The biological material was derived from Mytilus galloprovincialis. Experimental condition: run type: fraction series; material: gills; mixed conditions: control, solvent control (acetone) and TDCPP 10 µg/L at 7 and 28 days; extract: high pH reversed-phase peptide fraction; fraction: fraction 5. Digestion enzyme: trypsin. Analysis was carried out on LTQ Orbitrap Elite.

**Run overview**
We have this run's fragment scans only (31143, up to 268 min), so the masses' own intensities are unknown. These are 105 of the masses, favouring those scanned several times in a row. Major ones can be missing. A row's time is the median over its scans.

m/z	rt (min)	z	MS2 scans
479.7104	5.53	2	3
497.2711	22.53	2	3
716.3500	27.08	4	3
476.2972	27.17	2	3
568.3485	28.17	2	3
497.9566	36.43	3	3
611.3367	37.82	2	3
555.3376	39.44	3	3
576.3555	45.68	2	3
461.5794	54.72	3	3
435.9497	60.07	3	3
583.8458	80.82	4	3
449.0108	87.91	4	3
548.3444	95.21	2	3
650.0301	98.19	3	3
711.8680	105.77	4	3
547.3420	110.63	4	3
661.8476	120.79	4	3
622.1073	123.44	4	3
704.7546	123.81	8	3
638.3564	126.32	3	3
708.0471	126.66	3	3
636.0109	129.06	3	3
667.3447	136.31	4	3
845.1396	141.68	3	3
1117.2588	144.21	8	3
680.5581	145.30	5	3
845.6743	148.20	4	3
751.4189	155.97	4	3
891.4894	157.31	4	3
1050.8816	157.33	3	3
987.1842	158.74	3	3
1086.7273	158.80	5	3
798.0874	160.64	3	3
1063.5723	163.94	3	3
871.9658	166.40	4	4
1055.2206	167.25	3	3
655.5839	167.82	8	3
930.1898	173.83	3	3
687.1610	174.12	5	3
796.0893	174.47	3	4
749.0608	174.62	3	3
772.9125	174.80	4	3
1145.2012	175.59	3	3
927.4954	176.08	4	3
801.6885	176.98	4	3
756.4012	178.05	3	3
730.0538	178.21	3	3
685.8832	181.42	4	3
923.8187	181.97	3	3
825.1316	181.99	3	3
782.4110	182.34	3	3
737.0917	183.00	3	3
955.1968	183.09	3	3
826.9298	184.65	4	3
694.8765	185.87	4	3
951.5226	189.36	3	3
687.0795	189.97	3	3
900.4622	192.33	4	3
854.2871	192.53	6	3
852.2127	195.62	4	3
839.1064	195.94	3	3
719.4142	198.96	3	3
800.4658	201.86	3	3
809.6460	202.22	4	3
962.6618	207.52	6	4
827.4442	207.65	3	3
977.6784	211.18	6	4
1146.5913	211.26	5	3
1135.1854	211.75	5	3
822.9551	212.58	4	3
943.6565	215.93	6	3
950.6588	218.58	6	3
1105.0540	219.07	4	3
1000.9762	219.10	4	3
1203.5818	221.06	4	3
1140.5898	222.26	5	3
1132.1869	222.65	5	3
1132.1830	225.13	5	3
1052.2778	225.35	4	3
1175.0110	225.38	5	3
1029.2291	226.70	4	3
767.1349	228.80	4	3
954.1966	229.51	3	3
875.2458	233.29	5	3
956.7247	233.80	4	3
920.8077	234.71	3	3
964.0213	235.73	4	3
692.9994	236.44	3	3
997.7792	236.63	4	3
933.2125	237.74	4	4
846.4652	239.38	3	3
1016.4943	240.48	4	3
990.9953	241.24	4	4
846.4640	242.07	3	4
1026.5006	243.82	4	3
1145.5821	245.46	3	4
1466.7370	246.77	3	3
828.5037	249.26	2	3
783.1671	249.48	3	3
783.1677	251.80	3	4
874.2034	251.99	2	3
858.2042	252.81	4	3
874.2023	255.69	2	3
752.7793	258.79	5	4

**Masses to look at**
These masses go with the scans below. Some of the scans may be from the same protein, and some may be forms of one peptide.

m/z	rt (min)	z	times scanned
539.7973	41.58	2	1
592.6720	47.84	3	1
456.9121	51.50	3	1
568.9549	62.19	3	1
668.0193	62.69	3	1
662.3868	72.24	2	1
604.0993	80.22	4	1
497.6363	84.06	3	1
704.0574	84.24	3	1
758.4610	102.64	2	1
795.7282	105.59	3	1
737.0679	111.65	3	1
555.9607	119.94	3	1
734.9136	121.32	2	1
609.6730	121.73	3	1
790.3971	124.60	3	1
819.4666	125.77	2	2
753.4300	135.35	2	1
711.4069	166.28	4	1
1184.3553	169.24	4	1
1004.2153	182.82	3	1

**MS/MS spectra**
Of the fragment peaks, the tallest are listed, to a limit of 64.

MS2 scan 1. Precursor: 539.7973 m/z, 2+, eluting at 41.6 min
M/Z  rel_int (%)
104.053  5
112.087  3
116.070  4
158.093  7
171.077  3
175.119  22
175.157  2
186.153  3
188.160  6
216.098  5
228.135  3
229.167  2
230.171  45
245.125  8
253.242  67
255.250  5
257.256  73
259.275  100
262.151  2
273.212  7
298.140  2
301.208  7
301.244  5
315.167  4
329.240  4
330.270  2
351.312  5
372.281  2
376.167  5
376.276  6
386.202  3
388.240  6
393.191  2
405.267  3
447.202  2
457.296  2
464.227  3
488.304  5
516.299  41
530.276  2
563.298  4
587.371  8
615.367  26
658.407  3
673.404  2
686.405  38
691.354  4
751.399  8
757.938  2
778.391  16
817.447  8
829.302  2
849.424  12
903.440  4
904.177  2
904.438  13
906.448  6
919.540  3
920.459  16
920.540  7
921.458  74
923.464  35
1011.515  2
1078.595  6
Putative IDs:
1. (+229.16)-ASQVAMSR, very high
From: Aconitate hydratase, mitochondrial (MGAL_10B008954, A0A8B6CGZ3)
Marked peaks:
- Imm-M, 104.053
- Imm-R-NH3, 112.087
- y1-NH3, 158.093
- y1, 175.119
- tag ion, 230.171
- y2-NH3, 245.125
- y2, 262.151
- a1, 273.212
- b1, 301.208
- int(SQV), 315.167
- y3-NH3, 376.167
- int(SQVA), 386.202
- b2, 388.240
- y3, 393.191
- y4-NH3, 447.202
- y4, 464.227
- a3, 488.304
- b3, 516.299
- y5, 563.298
- a4, 587.371
- b4, 615.367
- a5, 658.407
- b5, 686.405
- y6, 691.354
- y7, 778.391
- b6, 817.447
- prec, 1078.595

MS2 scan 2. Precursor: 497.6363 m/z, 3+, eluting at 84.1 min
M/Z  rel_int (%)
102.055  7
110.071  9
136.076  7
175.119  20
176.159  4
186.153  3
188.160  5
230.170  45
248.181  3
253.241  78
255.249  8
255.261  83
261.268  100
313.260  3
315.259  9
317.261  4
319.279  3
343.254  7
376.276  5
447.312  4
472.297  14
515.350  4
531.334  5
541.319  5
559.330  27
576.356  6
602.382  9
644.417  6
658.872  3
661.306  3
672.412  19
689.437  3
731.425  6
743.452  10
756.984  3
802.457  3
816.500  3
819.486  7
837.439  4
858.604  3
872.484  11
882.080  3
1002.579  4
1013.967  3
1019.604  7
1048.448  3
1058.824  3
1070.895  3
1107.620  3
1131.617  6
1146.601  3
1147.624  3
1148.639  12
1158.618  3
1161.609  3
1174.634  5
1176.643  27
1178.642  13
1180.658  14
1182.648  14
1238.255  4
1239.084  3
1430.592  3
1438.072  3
Putative IDs:
1. (+229.16)-IESLAESK(+229.16)R, very high
From: Testicular haploid expressed gene protein-like (MGAL_10B066019, A0A8B6EDU5)
Marked peaks:
- Imm-E, 102.055
- y1, 175.119
- tag ion, 230.170
- a1, 315.259
- b1, 343.254
- b2, 472.297
- y2-NH3, 515.350
- a3, 531.334
- b3-H2O, 541.319
- b3, 559.330
- y3-NH3, 602.382
- a4, 644.417
- b4, 672.412
- y4-NH3, 731.425
- b5, 743.452
- y5-NH3, 802.457
- y5, 819.486
- b6, 872.484
- y7-NH3, 1002.579
- y7, 1019.604
- y8-NH3, 1131.617
- y8, 1148.639

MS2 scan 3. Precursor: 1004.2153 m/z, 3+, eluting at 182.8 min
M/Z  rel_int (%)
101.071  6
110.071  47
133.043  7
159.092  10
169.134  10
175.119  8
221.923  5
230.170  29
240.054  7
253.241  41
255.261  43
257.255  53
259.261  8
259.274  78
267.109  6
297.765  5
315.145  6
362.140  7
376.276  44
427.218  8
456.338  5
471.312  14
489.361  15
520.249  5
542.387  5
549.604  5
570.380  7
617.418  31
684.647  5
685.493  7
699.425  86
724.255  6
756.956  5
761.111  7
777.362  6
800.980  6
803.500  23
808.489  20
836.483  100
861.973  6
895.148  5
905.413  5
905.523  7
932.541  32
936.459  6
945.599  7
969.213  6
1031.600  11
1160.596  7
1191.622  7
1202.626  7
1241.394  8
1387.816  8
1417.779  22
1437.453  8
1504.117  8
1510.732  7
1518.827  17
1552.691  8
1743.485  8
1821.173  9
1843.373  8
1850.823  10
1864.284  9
Putative IDs:
1. (+229.16)-LQVEHPVTEMVTGTDLVEWQIK(+229.16), very high
From: 3-methylcrotonyl-CoA carboxylase alpha subunit (MGAL_10B020298, A0A8B6HQN1)
Marked peaks:
- Imm-Q, 101.071
- Imm-H, 110.071
- Imm-W, 159.092
- tag ion, 230.170
- int(EH), 267.109
- int(WQ), 315.145
- int(TEM), 362.140
- y1, 376.276
- int(PVTE), 427.218
- b2, 471.312
- y2, 489.361
- a3, 542.387
- b3, 570.380
- y3, 617.418
- b4, 699.425
- y4, 803.500
- a5, 808.489
- b5, 836.483
- y5, 932.541
- y6, 1031.600
- y10, 1417.779
- y11, 1518.827

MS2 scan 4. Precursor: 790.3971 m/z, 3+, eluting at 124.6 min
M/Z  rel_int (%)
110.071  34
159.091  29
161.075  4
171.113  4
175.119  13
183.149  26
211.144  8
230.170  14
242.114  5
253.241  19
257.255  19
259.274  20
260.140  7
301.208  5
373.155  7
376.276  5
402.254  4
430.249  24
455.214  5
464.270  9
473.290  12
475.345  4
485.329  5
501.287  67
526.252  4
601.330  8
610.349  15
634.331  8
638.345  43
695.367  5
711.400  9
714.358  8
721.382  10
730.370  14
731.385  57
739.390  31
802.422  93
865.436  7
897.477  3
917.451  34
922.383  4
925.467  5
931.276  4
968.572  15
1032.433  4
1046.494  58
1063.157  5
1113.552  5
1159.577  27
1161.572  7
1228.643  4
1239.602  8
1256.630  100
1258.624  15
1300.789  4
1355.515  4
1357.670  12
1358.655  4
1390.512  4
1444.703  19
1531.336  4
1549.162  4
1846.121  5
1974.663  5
Putative IDs:
1. (+229.16)-AEAHTWSTPIEDAPSGMLAR, very high
From: Rho GDP-dissociation inhibitor 3 (MGAL_10B057277, A0A8B6CIZ4)
Marked peaks:
- Imm-H, 110.071
- Imm-W, 159.091
- y1, 175.119
- int(PI-CO), 183.149
- int(PI), 211.144
- tag ion, 230.170
- int(PSG), 242.114
- b1, 301.208
- int(PSGM), 373.155
- a2, 402.254
- b2, 430.249
- int(PIED), 455.214
- a3, 473.290
- b3, 501.287
- int(PIEDA), 526.252
- a4, 610.349
- y6, 634.331
- b4, 638.345
- a5, 711.400
- y7-NH3, 714.358
- b5-H2O, 721.382
- y7, 731.385
- b5, 739.390
- y8, 802.422
- a6, 897.477
- y9, 917.451
- b6, 925.467
- y10, 1046.494
- b8, 1113.552
- y11, 1159.577
- y12-NH3, 1239.602
- y12, 1256.630
- y13, 1357.670
- y14, 1444.703

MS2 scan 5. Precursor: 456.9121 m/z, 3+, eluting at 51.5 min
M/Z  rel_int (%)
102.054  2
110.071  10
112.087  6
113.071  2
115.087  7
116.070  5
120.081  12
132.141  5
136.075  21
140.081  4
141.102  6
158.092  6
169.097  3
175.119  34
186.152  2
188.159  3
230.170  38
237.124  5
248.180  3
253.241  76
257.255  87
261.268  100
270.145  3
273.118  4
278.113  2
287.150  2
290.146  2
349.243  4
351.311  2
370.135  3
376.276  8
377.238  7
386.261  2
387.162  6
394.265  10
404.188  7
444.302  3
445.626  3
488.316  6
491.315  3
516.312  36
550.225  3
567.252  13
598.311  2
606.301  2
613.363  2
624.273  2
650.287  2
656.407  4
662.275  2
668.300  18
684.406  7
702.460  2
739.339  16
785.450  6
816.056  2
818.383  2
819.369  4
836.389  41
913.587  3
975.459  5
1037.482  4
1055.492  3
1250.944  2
Putative IDs:
1. (+229.16)-FRPATYNDR, very high
From: Metalloendopeptidase (MGAL_10B004152, A0A8B6E575)
Marked peaks:
- Imm-R-NH3, 112.087
- Imm-F, 120.081
- Imm-Y, 136.075
- y1-NH3, 158.092
- y1, 175.119
- tag ion, 230.170
- int(PAT), 270.145
- y2-NH3, 273.118
- y2, 290.146
- a1, 349.243
- b1, 377.238
- y3-NH3, 387.162
- y3, 404.188
- b2-NH3, 516.312
- y4-NH3, 550.225
- y4, 567.252
- b3-NH3, 613.363
- y5-H2O, 650.287
- int(PATYND), 662.275
- y5, 668.300
- b4-NH3, 684.406
- y6, 739.339
- b5-NH3, 785.450
- y7-H2O, 818.383
- y7-NH3, 819.369
- y7, 836.389
- y8-NH3, 975.459

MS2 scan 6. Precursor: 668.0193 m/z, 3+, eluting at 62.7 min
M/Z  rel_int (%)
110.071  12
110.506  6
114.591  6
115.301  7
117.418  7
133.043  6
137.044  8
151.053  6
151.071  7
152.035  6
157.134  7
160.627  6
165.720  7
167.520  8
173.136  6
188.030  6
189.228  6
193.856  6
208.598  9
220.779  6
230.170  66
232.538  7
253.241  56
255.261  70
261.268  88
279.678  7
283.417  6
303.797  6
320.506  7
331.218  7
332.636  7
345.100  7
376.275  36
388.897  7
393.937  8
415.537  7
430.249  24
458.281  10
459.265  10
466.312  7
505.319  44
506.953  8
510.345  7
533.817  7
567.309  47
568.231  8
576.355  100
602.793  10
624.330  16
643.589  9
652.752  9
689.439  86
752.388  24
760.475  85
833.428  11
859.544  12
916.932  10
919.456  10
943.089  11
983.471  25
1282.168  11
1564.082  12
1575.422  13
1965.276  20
Putative IDs:
1. (+229.16)-EAHGQSGSC(+57.02)VALAEK(+229.16), very high
From: Argininosuccinate lyase (MGAL_10B042487, A0A8B6D9X9)
Marked peaks:
- Imm-H, 110.071
- Imm-C(cam), 133.043
- tag ion, 230.170
- y3-H2O(2+), 279.678
- a1, 331.218
- y1, 376.275
- b2, 430.249
- y2, 505.319
- b3, 567.309
- y3, 576.355
- b4, 624.330
- y4, 689.439
- b5, 752.388
- y5, 760.475
- y6, 859.544
- b8, 983.471

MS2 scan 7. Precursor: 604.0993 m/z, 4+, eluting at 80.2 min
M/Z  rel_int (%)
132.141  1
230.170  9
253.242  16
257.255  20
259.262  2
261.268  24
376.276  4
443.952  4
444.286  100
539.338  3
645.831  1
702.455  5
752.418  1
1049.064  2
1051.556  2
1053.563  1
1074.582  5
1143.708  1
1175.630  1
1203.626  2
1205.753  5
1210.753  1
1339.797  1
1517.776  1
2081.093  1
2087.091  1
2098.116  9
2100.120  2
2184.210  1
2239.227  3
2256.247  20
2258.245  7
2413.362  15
Putative IDs:
1. (+229.16)-K(+229.16)DQEDESLNK(+229.16)YK(+229.16), high
From: Rho GDP-dissociation inhibitor 3 (MGAL_10B057277, A0A8B6CIZ4)
Marked peaks:
- tag ion, 230.170
- y1, 376.276
- y2, 539.338
- b7(2+), 645.831
- b2, 702.455
- b5, 1074.582
- a6, 1175.630
- b6, 1203.626
- y6, 1210.753
- y7, 1339.797
- b9, 1517.776
- prec, 2413.362

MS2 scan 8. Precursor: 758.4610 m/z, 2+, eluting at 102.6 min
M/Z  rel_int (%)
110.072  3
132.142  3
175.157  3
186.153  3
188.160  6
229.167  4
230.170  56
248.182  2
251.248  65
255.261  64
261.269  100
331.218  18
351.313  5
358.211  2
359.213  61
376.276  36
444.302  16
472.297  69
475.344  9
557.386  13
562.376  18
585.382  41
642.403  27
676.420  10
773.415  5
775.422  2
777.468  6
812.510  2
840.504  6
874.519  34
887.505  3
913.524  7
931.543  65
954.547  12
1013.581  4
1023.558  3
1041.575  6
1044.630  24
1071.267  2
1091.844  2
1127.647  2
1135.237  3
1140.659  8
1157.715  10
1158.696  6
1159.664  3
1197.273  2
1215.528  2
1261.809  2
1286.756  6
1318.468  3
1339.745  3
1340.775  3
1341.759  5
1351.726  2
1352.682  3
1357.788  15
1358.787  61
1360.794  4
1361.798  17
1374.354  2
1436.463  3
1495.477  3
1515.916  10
Putative IDs:
1. (+229.16)-ELIGPTNSVK(+229.16), very high
From: Nucleoside diphosphate kinase homolog 5 (MGAL_10B026190, A0A8B6DBB7)
Marked peaks:
- tag ion, 230.170
- a1, 331.218
- b1, 359.213
- y1, 376.276
- a2, 444.302
- b2, 472.297
- y2, 475.344
- a3, 557.386
- y3, 562.376
- b3, 585.382
- b4, 642.403
- y4, 676.420
- y5, 777.468
- a6, 812.510
- b6, 840.504
- y6, 874.519
- y7-H2O, 913.524
- y7, 931.543
- b7, 954.547
- a8, 1013.581
- b8, 1041.575
- y8, 1044.630
- y9, 1157.715
- prec, 1515.916

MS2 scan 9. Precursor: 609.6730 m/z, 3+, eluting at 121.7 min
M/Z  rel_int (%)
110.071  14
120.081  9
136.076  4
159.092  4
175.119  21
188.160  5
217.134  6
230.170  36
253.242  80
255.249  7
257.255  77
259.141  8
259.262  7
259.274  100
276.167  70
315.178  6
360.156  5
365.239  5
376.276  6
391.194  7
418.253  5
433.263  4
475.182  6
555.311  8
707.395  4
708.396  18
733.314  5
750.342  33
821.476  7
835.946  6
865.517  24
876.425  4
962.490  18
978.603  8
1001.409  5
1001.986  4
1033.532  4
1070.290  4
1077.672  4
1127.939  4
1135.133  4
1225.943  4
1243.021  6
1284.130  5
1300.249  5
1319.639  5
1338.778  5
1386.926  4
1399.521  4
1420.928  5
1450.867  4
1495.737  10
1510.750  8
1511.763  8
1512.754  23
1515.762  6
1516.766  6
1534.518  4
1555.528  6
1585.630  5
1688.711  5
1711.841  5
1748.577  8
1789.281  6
Putative IDs:
1. (+229.16)-YK(+229.16)DIVPFDDTR, very high
From: protein-tyrosine-phosphatase (MGAL_10B063198, A0A8B6H169)
Marked peaks:
- Imm-F, 120.081
- Imm-Y, 136.076
- y1, 175.119
- tag ion, 230.170
- y2-NH3, 259.141
- y2, 276.167
- int(PFD), 360.156
- a1, 365.239
- y3, 391.194
- b3(2+), 433.263
- int(PFDD), 475.182
- y6-NH3, 733.314
- y6, 750.342
- b3, 865.517
- y8, 962.490
- b4, 978.603
- b5, 1077.672

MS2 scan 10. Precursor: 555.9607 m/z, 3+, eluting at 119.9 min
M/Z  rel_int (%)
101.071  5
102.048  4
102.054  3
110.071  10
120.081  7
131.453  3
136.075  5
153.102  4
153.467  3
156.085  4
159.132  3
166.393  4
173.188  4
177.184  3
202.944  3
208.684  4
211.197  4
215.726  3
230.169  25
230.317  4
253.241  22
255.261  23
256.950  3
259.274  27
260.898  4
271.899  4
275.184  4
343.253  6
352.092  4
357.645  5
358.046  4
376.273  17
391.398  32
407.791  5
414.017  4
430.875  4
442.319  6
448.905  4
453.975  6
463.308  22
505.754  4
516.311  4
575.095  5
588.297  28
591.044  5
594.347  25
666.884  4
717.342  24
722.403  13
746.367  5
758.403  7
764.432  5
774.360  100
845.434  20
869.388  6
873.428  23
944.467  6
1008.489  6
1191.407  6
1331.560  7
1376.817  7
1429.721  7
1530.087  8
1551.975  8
Putative IDs:
1. (+229.16)-GWDEGVAQMSK(+229.16), very high
From: peptidylprolyl isomerase (MGAL_10B090571, A0A8B6EBJ6)
Marked peaks:
- Imm-Q, 101.071
- Imm-E, 102.054
- tag ion, 230.169
- y1, 376.273
- y2, 463.308
- b3, 588.297
- y3, 594.347
- b4, 717.342
- y4, 722.403
- a5, 746.367
- b5, 774.360
- a6, 845.434
- b6, 873.428
- b7, 944.467

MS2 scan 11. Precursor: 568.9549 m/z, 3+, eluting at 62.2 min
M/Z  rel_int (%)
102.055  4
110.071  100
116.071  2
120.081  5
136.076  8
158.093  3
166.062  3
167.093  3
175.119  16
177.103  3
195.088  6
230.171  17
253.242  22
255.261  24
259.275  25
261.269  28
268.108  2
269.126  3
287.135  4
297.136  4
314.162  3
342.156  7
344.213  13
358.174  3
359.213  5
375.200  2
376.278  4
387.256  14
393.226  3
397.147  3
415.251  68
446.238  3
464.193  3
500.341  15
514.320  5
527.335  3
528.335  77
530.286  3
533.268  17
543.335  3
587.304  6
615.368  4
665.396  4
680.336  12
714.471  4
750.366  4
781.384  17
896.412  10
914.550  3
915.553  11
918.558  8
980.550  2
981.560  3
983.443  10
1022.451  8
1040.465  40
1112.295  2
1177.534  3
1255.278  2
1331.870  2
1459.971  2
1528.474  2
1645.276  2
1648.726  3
Putative IDs:
1. (+229.16)-NALHGSDTFSAAER, very high
From: Nucleoside diphosphate kinase homolog 5 (MGAL_10B026190, A0A8B6DBB7)
Marked peaks:
- Imm-E, 102.055
- Imm-H, 110.071
- Imm-F, 120.081
- y1-NH3, 158.093
- int(HG-CO), 167.093
- y1, 175.119
- int(HG), 195.088
- tag ion, 230.171
- y2-NH3, 287.135
- b1, 344.213
- y3-NH3, 358.174
- y3, 375.200
- a2, 387.256
- int(HGSD), 397.147
- b2, 415.251
- y4, 446.238
- a3, 500.341
- b3, 528.335
- y5, 533.268
- b4, 665.396
- y6, 680.336
- y7, 781.384
- y8, 896.412
- y9, 983.443
- y10-H2O, 1022.451
- y10, 1040.465
- y11, 1177.534

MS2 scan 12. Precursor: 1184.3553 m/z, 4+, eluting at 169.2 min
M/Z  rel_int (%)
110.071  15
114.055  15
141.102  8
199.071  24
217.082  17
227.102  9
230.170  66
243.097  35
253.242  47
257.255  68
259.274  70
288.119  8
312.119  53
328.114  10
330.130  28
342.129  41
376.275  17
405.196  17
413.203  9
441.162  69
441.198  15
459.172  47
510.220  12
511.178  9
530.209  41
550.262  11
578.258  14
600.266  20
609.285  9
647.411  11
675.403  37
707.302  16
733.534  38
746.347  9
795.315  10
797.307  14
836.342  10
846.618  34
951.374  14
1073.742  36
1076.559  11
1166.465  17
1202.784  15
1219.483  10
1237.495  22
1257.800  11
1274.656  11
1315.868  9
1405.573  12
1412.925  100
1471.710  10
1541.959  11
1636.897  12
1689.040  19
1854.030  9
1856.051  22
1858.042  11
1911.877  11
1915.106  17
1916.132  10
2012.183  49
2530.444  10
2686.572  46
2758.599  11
Putative IDs:
1. (+42.01)-AESEANPAPEDVHEEDTNAPGYK(+229.16)PPEFEPLENILK(+229.16)K(+229.16), high
From: Rho GDP-dissociation inhibitor 3 (MGAL_10B057277, A0A8B6CIZ4)
Marked peaks:
- Imm-H, 110.071
- b1, 114.055
- int(ES-H2O), 199.071
- int(ES), 217.082
- int(PE), 227.102
- tag ion, 230.170
- b2, 243.097
- int(SEA), 288.119
- b3-H2O, 312.119
- b3, 330.130
- int(PED), 342.129
- y1, 376.275
- b4-H2O, 441.162
- int(PEDV), 441.198
- b4, 459.172
- int(PAPED), 510.220
- int(HEED), 511.178
- b5, 530.209
- int(PEDVH), 578.258
- int(PPEFE), 600.266
- int(PAPEDV), 609.285
- int(PGYK(+229.16)), 675.403
- int(PEDVHE), 707.302
- y2, 733.534
- b8-NH3, 795.315
- y3, 846.618
- y5, 1073.742
- y6, 1202.784
- y7, 1315.868
- y8, 1412.925
- y9, 1541.959
- y10, 1689.040
- y13, 2012.183
- y17, 2686.572

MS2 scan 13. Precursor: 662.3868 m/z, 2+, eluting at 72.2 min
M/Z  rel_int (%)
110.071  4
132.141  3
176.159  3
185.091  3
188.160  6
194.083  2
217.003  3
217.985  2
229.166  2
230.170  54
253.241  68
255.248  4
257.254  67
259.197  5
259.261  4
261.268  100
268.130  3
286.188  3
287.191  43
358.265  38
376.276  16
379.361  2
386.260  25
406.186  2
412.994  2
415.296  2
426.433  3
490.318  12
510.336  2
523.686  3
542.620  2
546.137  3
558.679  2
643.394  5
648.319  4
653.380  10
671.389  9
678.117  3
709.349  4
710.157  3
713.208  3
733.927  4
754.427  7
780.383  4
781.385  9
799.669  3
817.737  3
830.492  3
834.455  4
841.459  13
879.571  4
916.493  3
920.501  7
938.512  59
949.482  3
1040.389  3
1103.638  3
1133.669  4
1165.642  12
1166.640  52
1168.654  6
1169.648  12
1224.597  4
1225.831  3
Putative IDs:
1. (+229.16)-GVPSTYNK(+229.16), very high
From: Argininosuccinate lyase (MGAL_10B042487, A0A8B6D9X9)
Marked peaks:
- tag ion, 230.170
- a1, 259.197
- b1, 287.191
- a2, 358.265
- y1, 376.276
- b2, 386.260
- y2, 490.318
- a5, 643.394
- y3, 653.380
- b5, 671.389
- y4, 754.427
- b6, 834.455
- y5, 841.459
- y6-H2O, 920.501
- y6, 938.512

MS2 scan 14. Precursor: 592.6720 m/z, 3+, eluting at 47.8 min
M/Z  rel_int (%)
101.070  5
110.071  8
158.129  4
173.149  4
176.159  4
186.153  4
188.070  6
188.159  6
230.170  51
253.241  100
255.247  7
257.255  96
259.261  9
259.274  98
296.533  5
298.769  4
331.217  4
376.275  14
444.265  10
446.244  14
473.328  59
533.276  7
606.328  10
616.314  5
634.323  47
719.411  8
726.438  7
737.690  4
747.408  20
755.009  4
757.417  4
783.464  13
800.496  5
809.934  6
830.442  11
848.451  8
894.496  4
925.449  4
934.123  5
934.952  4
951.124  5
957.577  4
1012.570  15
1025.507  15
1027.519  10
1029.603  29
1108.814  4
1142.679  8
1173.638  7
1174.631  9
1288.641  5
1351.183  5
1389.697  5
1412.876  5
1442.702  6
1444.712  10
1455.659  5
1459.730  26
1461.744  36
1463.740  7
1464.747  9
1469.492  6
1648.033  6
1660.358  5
Putative IDs:
1. (+229.16)-TDSTITQGNRPK(+229.16), very high
From: protein-tyrosine-phosphatase (MGAL_10B063198, A0A8B6H169)
Marked peaks:
- Imm-Q, 101.070
- tag ion, 230.170
- b1, 331.217
- y1, 376.275
- b2, 446.244
- y2, 473.328
- b3, 533.276
- a4, 606.328
- b4-H2O, 616.314
- b4, 634.323
- a5, 719.411
- y4-NH3, 726.438
- b5, 747.408
- y5-NH3, 783.464
- y5, 800.496
- b6-H2O, 830.442
- b6, 848.451
- y7-NH3, 1012.570
- y7, 1029.603
- y8, 1142.679

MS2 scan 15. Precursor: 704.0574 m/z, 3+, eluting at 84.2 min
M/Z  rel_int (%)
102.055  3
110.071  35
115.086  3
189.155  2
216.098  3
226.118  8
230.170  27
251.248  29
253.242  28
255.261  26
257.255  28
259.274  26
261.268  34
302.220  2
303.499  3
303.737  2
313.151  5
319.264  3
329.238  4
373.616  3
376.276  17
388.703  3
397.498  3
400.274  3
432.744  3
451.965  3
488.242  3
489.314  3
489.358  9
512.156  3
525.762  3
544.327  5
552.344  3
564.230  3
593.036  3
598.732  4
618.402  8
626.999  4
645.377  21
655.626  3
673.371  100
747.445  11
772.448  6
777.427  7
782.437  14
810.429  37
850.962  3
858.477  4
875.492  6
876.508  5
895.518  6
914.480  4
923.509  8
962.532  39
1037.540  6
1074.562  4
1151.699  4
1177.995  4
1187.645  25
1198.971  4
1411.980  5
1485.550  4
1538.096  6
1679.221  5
Putative IDs:
1. (+229.16)-VASGEHLPQSQEELK(+229.16), very high
From: 3-methylcrotonyl-CoA carboxylase alpha subunit (MGAL_10B020298, A0A8B6HQN1)
Marked peaks:
- Imm-E, 102.055
- Imm-H, 110.071
- int(QS), 216.098
- int(PQ), 226.118
- tag ion, 230.170
- int(PQS), 313.151
- b1, 329.238
- y1, 376.276
- b2, 400.274
- y2, 489.358
- b4, 544.327
- y3, 618.402
- a5, 645.377
- b5, 673.371
- y4, 747.445
- a6, 782.437
- b6, 810.429
- y5-NH3, 858.477
- a7, 895.518
- b7, 923.509
- y6, 962.532
- y8, 1187.645

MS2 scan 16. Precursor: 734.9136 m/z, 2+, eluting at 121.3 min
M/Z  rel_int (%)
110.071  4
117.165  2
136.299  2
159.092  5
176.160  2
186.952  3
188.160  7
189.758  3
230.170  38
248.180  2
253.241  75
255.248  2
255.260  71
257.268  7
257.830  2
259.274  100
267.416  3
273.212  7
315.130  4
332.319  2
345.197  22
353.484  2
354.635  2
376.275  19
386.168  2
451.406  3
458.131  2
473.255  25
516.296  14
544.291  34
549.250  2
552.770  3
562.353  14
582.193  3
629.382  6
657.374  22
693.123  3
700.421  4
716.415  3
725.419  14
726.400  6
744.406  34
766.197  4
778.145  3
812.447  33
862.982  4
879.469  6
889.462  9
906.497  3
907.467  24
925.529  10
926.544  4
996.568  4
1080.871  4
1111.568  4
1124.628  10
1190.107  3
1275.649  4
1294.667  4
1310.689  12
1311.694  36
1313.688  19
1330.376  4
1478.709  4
Putative IDs:
1. (+229.16)-DQAISYWK(+229.16), very high
From: Nucleoside diphosphate kinase homolog 5 (MGAL_10B026190, A0A8B6DBB7)
Marked peaks:
- Imm-W, 159.092
- tag ion, 230.170
- b1, 345.197
- y1, 376.275
- b2, 473.255
- a3, 516.296
- b3, 544.291
- y2, 562.353
- a4, 629.382
- b4, 657.374
- a5, 716.415
- y3, 725.419
- prec-NH3(2+), 726.400
- b5, 744.406
- y4, 812.447
- a6, 879.469
- b6-H2O, 889.462
- b6, 907.467
- y5, 925.529
- y6, 996.568
- y7, 1124.628

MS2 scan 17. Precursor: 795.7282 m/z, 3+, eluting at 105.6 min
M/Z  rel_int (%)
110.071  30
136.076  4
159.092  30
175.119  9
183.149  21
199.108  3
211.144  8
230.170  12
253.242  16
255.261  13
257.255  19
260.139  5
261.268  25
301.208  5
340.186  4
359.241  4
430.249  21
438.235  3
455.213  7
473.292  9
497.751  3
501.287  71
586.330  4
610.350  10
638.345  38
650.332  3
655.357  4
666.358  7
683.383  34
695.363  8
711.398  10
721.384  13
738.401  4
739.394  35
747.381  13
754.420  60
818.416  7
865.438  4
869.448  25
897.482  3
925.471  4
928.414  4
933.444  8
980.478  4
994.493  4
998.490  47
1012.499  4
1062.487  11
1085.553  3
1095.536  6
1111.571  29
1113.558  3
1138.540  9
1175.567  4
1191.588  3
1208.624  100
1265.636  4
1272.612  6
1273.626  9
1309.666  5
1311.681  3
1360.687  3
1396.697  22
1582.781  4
Against scan 4, this peptide measures about 15.99 Da heavier. Shared peaks include scan 4's b1, b2, b3, b4, b5, b6, b8 and y1. Shifted by that mass: that scan's y6 to 650.332, y7 to 747.381, y8 to 818.416, y9 to 933.444, y10 to 1062.487.
Putative IDs:
1. (+229.16)-AEAHTWSTPIEDAPSGM(+15.99)LAR, very high
From: Rho GDP-dissociation inhibitor 3 (MGAL_10B057277, A0A8B6CIZ4)
Marked peaks:
- Imm-H, 110.071
- Imm-W, 159.092
- y1, 175.119
- tag ion, 230.170
- b1, 301.208
- int(PIE), 340.186
- y3, 359.241
- b2, 430.249
- int(PIED), 455.213
- a3, 473.292
- b7-H2O(2+), 497.751
- b3, 501.287
- y6-CH4SO, 586.330
- a4, 610.350
- b4, 638.345
- y6, 650.332
- y7-CH4SO, 683.383
- a5, 711.398
- b5-H2O, 721.384
- b5, 739.394
- y7, 747.381
- y8-CH4SO, 754.420
- y8, 818.416
- y9-CH4SO, 869.448
- a6, 897.482
- b6, 925.471
- y9, 933.444
- b7-H2O, 994.493
- y10-CH4SO, 998.490
- b7, 1012.499
- y10, 1062.487
- a8, 1085.553
- b8-H2O, 1095.536
- y11-CH4SO, 1111.571
- b8, 1113.558
- y11, 1175.567
- y12-CH4SO, 1208.624
- y12, 1272.612
- y12+i, 1273.626
- y13-CH4SO, 1309.666
- y14-CH4SO, 1396.697
- y15-CH4SO, 1582.781

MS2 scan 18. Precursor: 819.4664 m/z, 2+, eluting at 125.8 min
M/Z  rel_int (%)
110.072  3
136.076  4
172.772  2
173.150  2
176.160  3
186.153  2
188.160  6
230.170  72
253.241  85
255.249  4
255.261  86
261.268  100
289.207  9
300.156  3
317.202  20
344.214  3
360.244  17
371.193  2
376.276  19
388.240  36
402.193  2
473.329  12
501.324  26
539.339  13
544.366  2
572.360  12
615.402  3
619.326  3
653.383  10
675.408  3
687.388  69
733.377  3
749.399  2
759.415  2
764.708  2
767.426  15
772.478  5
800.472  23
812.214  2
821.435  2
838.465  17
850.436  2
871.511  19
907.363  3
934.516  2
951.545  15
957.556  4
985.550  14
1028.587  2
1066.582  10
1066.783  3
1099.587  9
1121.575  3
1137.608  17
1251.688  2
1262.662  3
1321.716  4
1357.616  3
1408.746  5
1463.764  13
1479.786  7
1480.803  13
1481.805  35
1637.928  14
Putative IDs:
1. (+229.16)-SAIADLANNYK(+229.16), very high
From: Aconitate hydratase, mitochondrial (MGAL_10B008954, A0A8B6CGZ3)
Marked peaks:
- Imm-Y, 136.076
- tag ion, 230.170
- a1, 289.207
- int(IAD), 300.156
- b1, 317.202
- a2, 360.244
- int(AIAD), 371.193
- y1, 376.276
- b2, 388.240
- a3, 473.329
- b3, 501.324
- y2, 539.339
- a4, 544.366
- b4, 572.360
- y3, 653.383
- b5, 687.388
- y4, 767.426
- a6, 772.478
- b6, 800.472
- y5-NH3, 821.435
- y5, 838.465
- b7, 871.511
- y6-NH3, 934.516
- y6, 951.545
- a8, 957.556
- b8, 985.550
- y7, 1066.582
- b9, 1099.587
- y8, 1137.608
- b10, 1262.662
- prec, 1637.928

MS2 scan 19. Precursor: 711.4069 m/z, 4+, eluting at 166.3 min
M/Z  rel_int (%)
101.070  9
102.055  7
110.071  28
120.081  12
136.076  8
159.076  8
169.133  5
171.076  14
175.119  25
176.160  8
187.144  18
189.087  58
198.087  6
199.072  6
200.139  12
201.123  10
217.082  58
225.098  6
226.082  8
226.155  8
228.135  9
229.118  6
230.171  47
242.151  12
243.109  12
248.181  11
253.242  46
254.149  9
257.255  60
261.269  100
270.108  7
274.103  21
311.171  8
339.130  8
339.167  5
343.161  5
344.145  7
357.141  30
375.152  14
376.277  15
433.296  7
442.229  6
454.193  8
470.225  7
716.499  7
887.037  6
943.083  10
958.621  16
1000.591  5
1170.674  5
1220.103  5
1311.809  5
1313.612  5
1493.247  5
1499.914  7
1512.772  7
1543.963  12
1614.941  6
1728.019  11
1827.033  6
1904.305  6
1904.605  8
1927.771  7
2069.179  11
Putative IDs:
1. SEGTIQNLDLDINNK(+229.16)LEALK(+229.16)R, high
From: Protein kinase domain-containing protein (MGAL_10B061119, A0A8B6EB92)
Marked peaks:
- Imm-Q, 101.070
- Imm-E, 102.055
- y1, 175.119
- a2, 189.087
- b2-H2O, 199.072
- b2, 217.082
- tag ion, 230.171
- b3, 274.103
- int(NLD), 343.161
- int(DLD), 344.145
- b4-H2O, 357.141
- b4, 375.152
- b5-H2O, 470.225
- y4, 716.499
- y12(2+), 943.083
- y6, 958.621
- y13(2+), 1000.591
- y9, 1543.963

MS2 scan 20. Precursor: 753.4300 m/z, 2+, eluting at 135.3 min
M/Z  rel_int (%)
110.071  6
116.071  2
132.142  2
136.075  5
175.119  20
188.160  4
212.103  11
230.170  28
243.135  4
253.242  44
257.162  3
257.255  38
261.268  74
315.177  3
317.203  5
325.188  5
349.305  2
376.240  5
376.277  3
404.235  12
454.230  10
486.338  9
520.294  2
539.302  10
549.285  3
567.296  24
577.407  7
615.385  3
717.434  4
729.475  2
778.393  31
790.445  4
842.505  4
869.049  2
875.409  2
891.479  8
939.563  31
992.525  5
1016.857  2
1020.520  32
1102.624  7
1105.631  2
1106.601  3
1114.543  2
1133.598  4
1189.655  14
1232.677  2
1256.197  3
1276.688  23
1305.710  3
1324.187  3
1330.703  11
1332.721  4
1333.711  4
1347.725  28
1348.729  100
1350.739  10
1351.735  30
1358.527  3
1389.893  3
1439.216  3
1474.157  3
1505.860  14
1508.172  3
Putative IDs:
1. (+229.16)-SSYPNLELVVR, very high
From: Niemann-Pick C2 protein (MGAL_10B001793, A0A8B6F0S7)
Marked peaks:
- Imm-Y, 136.075
- y1, 175.119
- tag ion, 230.170
- y2-NH3, 257.162
- b1, 317.203
- int(PNL), 325.188
- a2, 376.240
- b2, 404.235
- int(PNLE), 454.230
- y4, 486.338
- a3, 539.302
- b3-H2O, 549.285
- b3, 567.296
- y5, 615.385
- b5, 778.393
- y7, 842.505
- b6, 891.479
- y8, 939.563
- a7, 992.525
- b7, 1020.520
- y9, 1102.624
- b8, 1133.598
- y10, 1189.655
- b9, 1232.677
- prec, 1505.860

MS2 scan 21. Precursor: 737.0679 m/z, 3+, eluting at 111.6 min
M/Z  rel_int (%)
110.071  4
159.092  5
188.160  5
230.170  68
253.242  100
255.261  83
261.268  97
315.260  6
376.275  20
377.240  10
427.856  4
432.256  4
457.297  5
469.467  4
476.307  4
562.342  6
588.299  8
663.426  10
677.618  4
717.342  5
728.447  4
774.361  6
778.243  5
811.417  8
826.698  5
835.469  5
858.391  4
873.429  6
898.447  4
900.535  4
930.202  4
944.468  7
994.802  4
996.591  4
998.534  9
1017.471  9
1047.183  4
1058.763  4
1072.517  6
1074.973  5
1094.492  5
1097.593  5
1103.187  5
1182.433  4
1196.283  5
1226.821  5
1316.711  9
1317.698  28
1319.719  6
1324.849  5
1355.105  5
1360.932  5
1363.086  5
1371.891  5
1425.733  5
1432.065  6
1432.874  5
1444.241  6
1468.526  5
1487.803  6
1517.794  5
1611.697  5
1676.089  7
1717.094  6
Relative to scan 10, the neutral mass is about 543.32 Da heavier. Recurring here: scan 10's b3, b4, b5, b6, b7 and y1.
Putative IDs:
1. (+229.16)-GWDEGVAQMSK(+229.16)GEK(+229.16), high
From: peptidylprolyl isomerase (MGAL_10B090571, A0A8B6EBJ6)
Marked peaks:
- Imm-W, 159.092
- tag ion, 230.170
- y1, 376.275
- y3, 562.342
- b3, 588.299
- b4, 717.342
- b5, 774.361
- b6, 873.429
- b7, 944.468
- b8, 1072.517
- y8-NH3, 1319.719

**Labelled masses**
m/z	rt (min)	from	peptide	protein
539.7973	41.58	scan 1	(+229.16)-ASQVAMSR	Aconitate hydratase, mitochondrial (A0A8B6CGZ3)
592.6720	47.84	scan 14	(+229.16)-TDSTITQGNRPK(+229.16)	protein-tyrosine-phosphatase (A0A8B6H169)
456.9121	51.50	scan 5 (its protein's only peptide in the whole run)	(+229.16)-FRPATYNDR	Metalloendopeptidase (A0A8B6E575) (rests on one peptide)
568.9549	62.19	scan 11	(+229.16)-NALHGSDTFSAAER	Nucleoside diphosphate kinase homolog 5 (A0A8B6DBB7)
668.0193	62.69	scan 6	(+229.16)-EAHGQSGSC(+57.02)VALAEK(+229.16)	Argininosuccinate lyase (A0A8B6D9X9)
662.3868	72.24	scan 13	(+229.16)-GVPSTYNK(+229.16)	Argininosuccinate lyase (A0A8B6D9X9)
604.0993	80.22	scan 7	(+229.16)-K(+229.16)DQEDESLNK(+229.16)YK(+229.16)	Rho GDP-dissociation inhibitor 3 (A0A8B6CIZ4)
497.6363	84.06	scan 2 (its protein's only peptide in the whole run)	(+229.16)-IESLAESK(+229.16)R	Testicular haploid expressed gene protein-like (A0A8B6EDU5) (rests on one peptide)
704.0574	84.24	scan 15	(+229.16)-VASGEHLPQSQEELK(+229.16)	3-methylcrotonyl-CoA carboxylase alpha subunit (A0A8B6HQN1)
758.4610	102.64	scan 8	(+229.16)-ELIGPTNSVK(+229.16)	Nucleoside diphosphate kinase homolog 5 (A0A8B6DBB7)
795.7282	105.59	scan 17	(+229.16)-AEAHTWSTPIEDAPSGM(+15.99)LAR	Rho GDP-dissociation inhibitor 3 (A0A8B6CIZ4)
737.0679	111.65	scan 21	(+229.16)-GWDEGVAQMSK(+229.16)GEK(+229.16)	peptidylprolyl isomerase (A0A8B6EBJ6)
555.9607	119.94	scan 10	(+229.16)-GWDEGVAQMSK(+229.16)	peptidylprolyl isomerase (A0A8B6EBJ6)
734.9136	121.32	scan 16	(+229.16)-DQAISYWK(+229.16)	Nucleoside diphosphate kinase homolog 5 (A0A8B6DBB7)
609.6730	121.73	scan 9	(+229.16)-YK(+229.16)DIVPFDDTR	protein-tyrosine-phosphatase (A0A8B6H169)
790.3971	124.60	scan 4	(+229.16)-AEAHTWSTPIEDAPSGMLAR	Rho GDP-dissociation inhibitor 3 (A0A8B6CIZ4)
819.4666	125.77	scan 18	(+229.16)-SAIADLANNYK(+229.16)	Aconitate hydratase, mitochondrial (A0A8B6CGZ3)
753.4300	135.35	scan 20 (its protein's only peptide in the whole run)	(+229.16)-SSYPNLELVVR	Niemann-Pick C2 protein (A0A8B6F0S7) (rests on one peptide)
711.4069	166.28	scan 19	SEGTIQNLDLDINNK(+229.16)LEALK(+229.16)R	Protein kinase domain-containing protein (A0A8B6EB92)
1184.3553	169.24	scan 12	(+42.01)-AESEANPAPEDVHEEDTNAPGYK(+229.16)PPEFEPLENILK(+229.16)K(+229.16)	Rho GDP-dissociation inhibitor 3 (A0A8B6CIZ4)
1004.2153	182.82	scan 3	(+229.16)-LQVEHPVTEMVTGTDLVEWQIK(+229.16)	3-methylcrotonyl-CoA carboxylase alpha subunit (A0A8B6HQN1)

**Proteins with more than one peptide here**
- Scans 1 and 18: 2 peptides of Aconitate hydratase, mitochondrial (MGAL_10B008954, A0A8B6CGZ3). These scans cover residues 31-38 and 315-325 of its 782 residues.
- Scans 3 and 15: 2 peptides of 3-methylcrotonyl-CoA carboxylase alpha subunit (MGAL_10B020298, A0A8B6HQN1). These scans cover residues 331-367 of its 718 residues.
- Scans 4, 7, 12 and 17: 3 peptides of Rho GDP-dissociation inhibitor 3 (MGAL_10B057277, A0A8B6CIZ4). These scans cover residues 2-48 and 151-170 of its 201 residues.
- Scans 6 and 13: 2 peptides of Argininosuccinate lyase (MGAL_10B042487, A0A8B6D9X9). These scans cover residues 263-270 and 333-347 of its 411 residues.
- Scans 8, 11 and 16: 3 peptides of Nucleoside diphosphate kinase homolog 5 (MGAL_10B026190, A0A8B6DBB7). These scans cover residues 92-109 and 129-142 of its 214 residues.
- Scans 9 and 14: 2 peptides of protein-tyrosine-phosphatase (MGAL_10B063198, A0A8B6H169). These scans cover residues 67-77 and 556-567 of its 799 residues.
- Scans 10 and 21: 2 peptides of peptidylprolyl isomerase (MGAL_10B090571, A0A8B6EBJ6). These scans cover residues 59-72 of its 210 residues.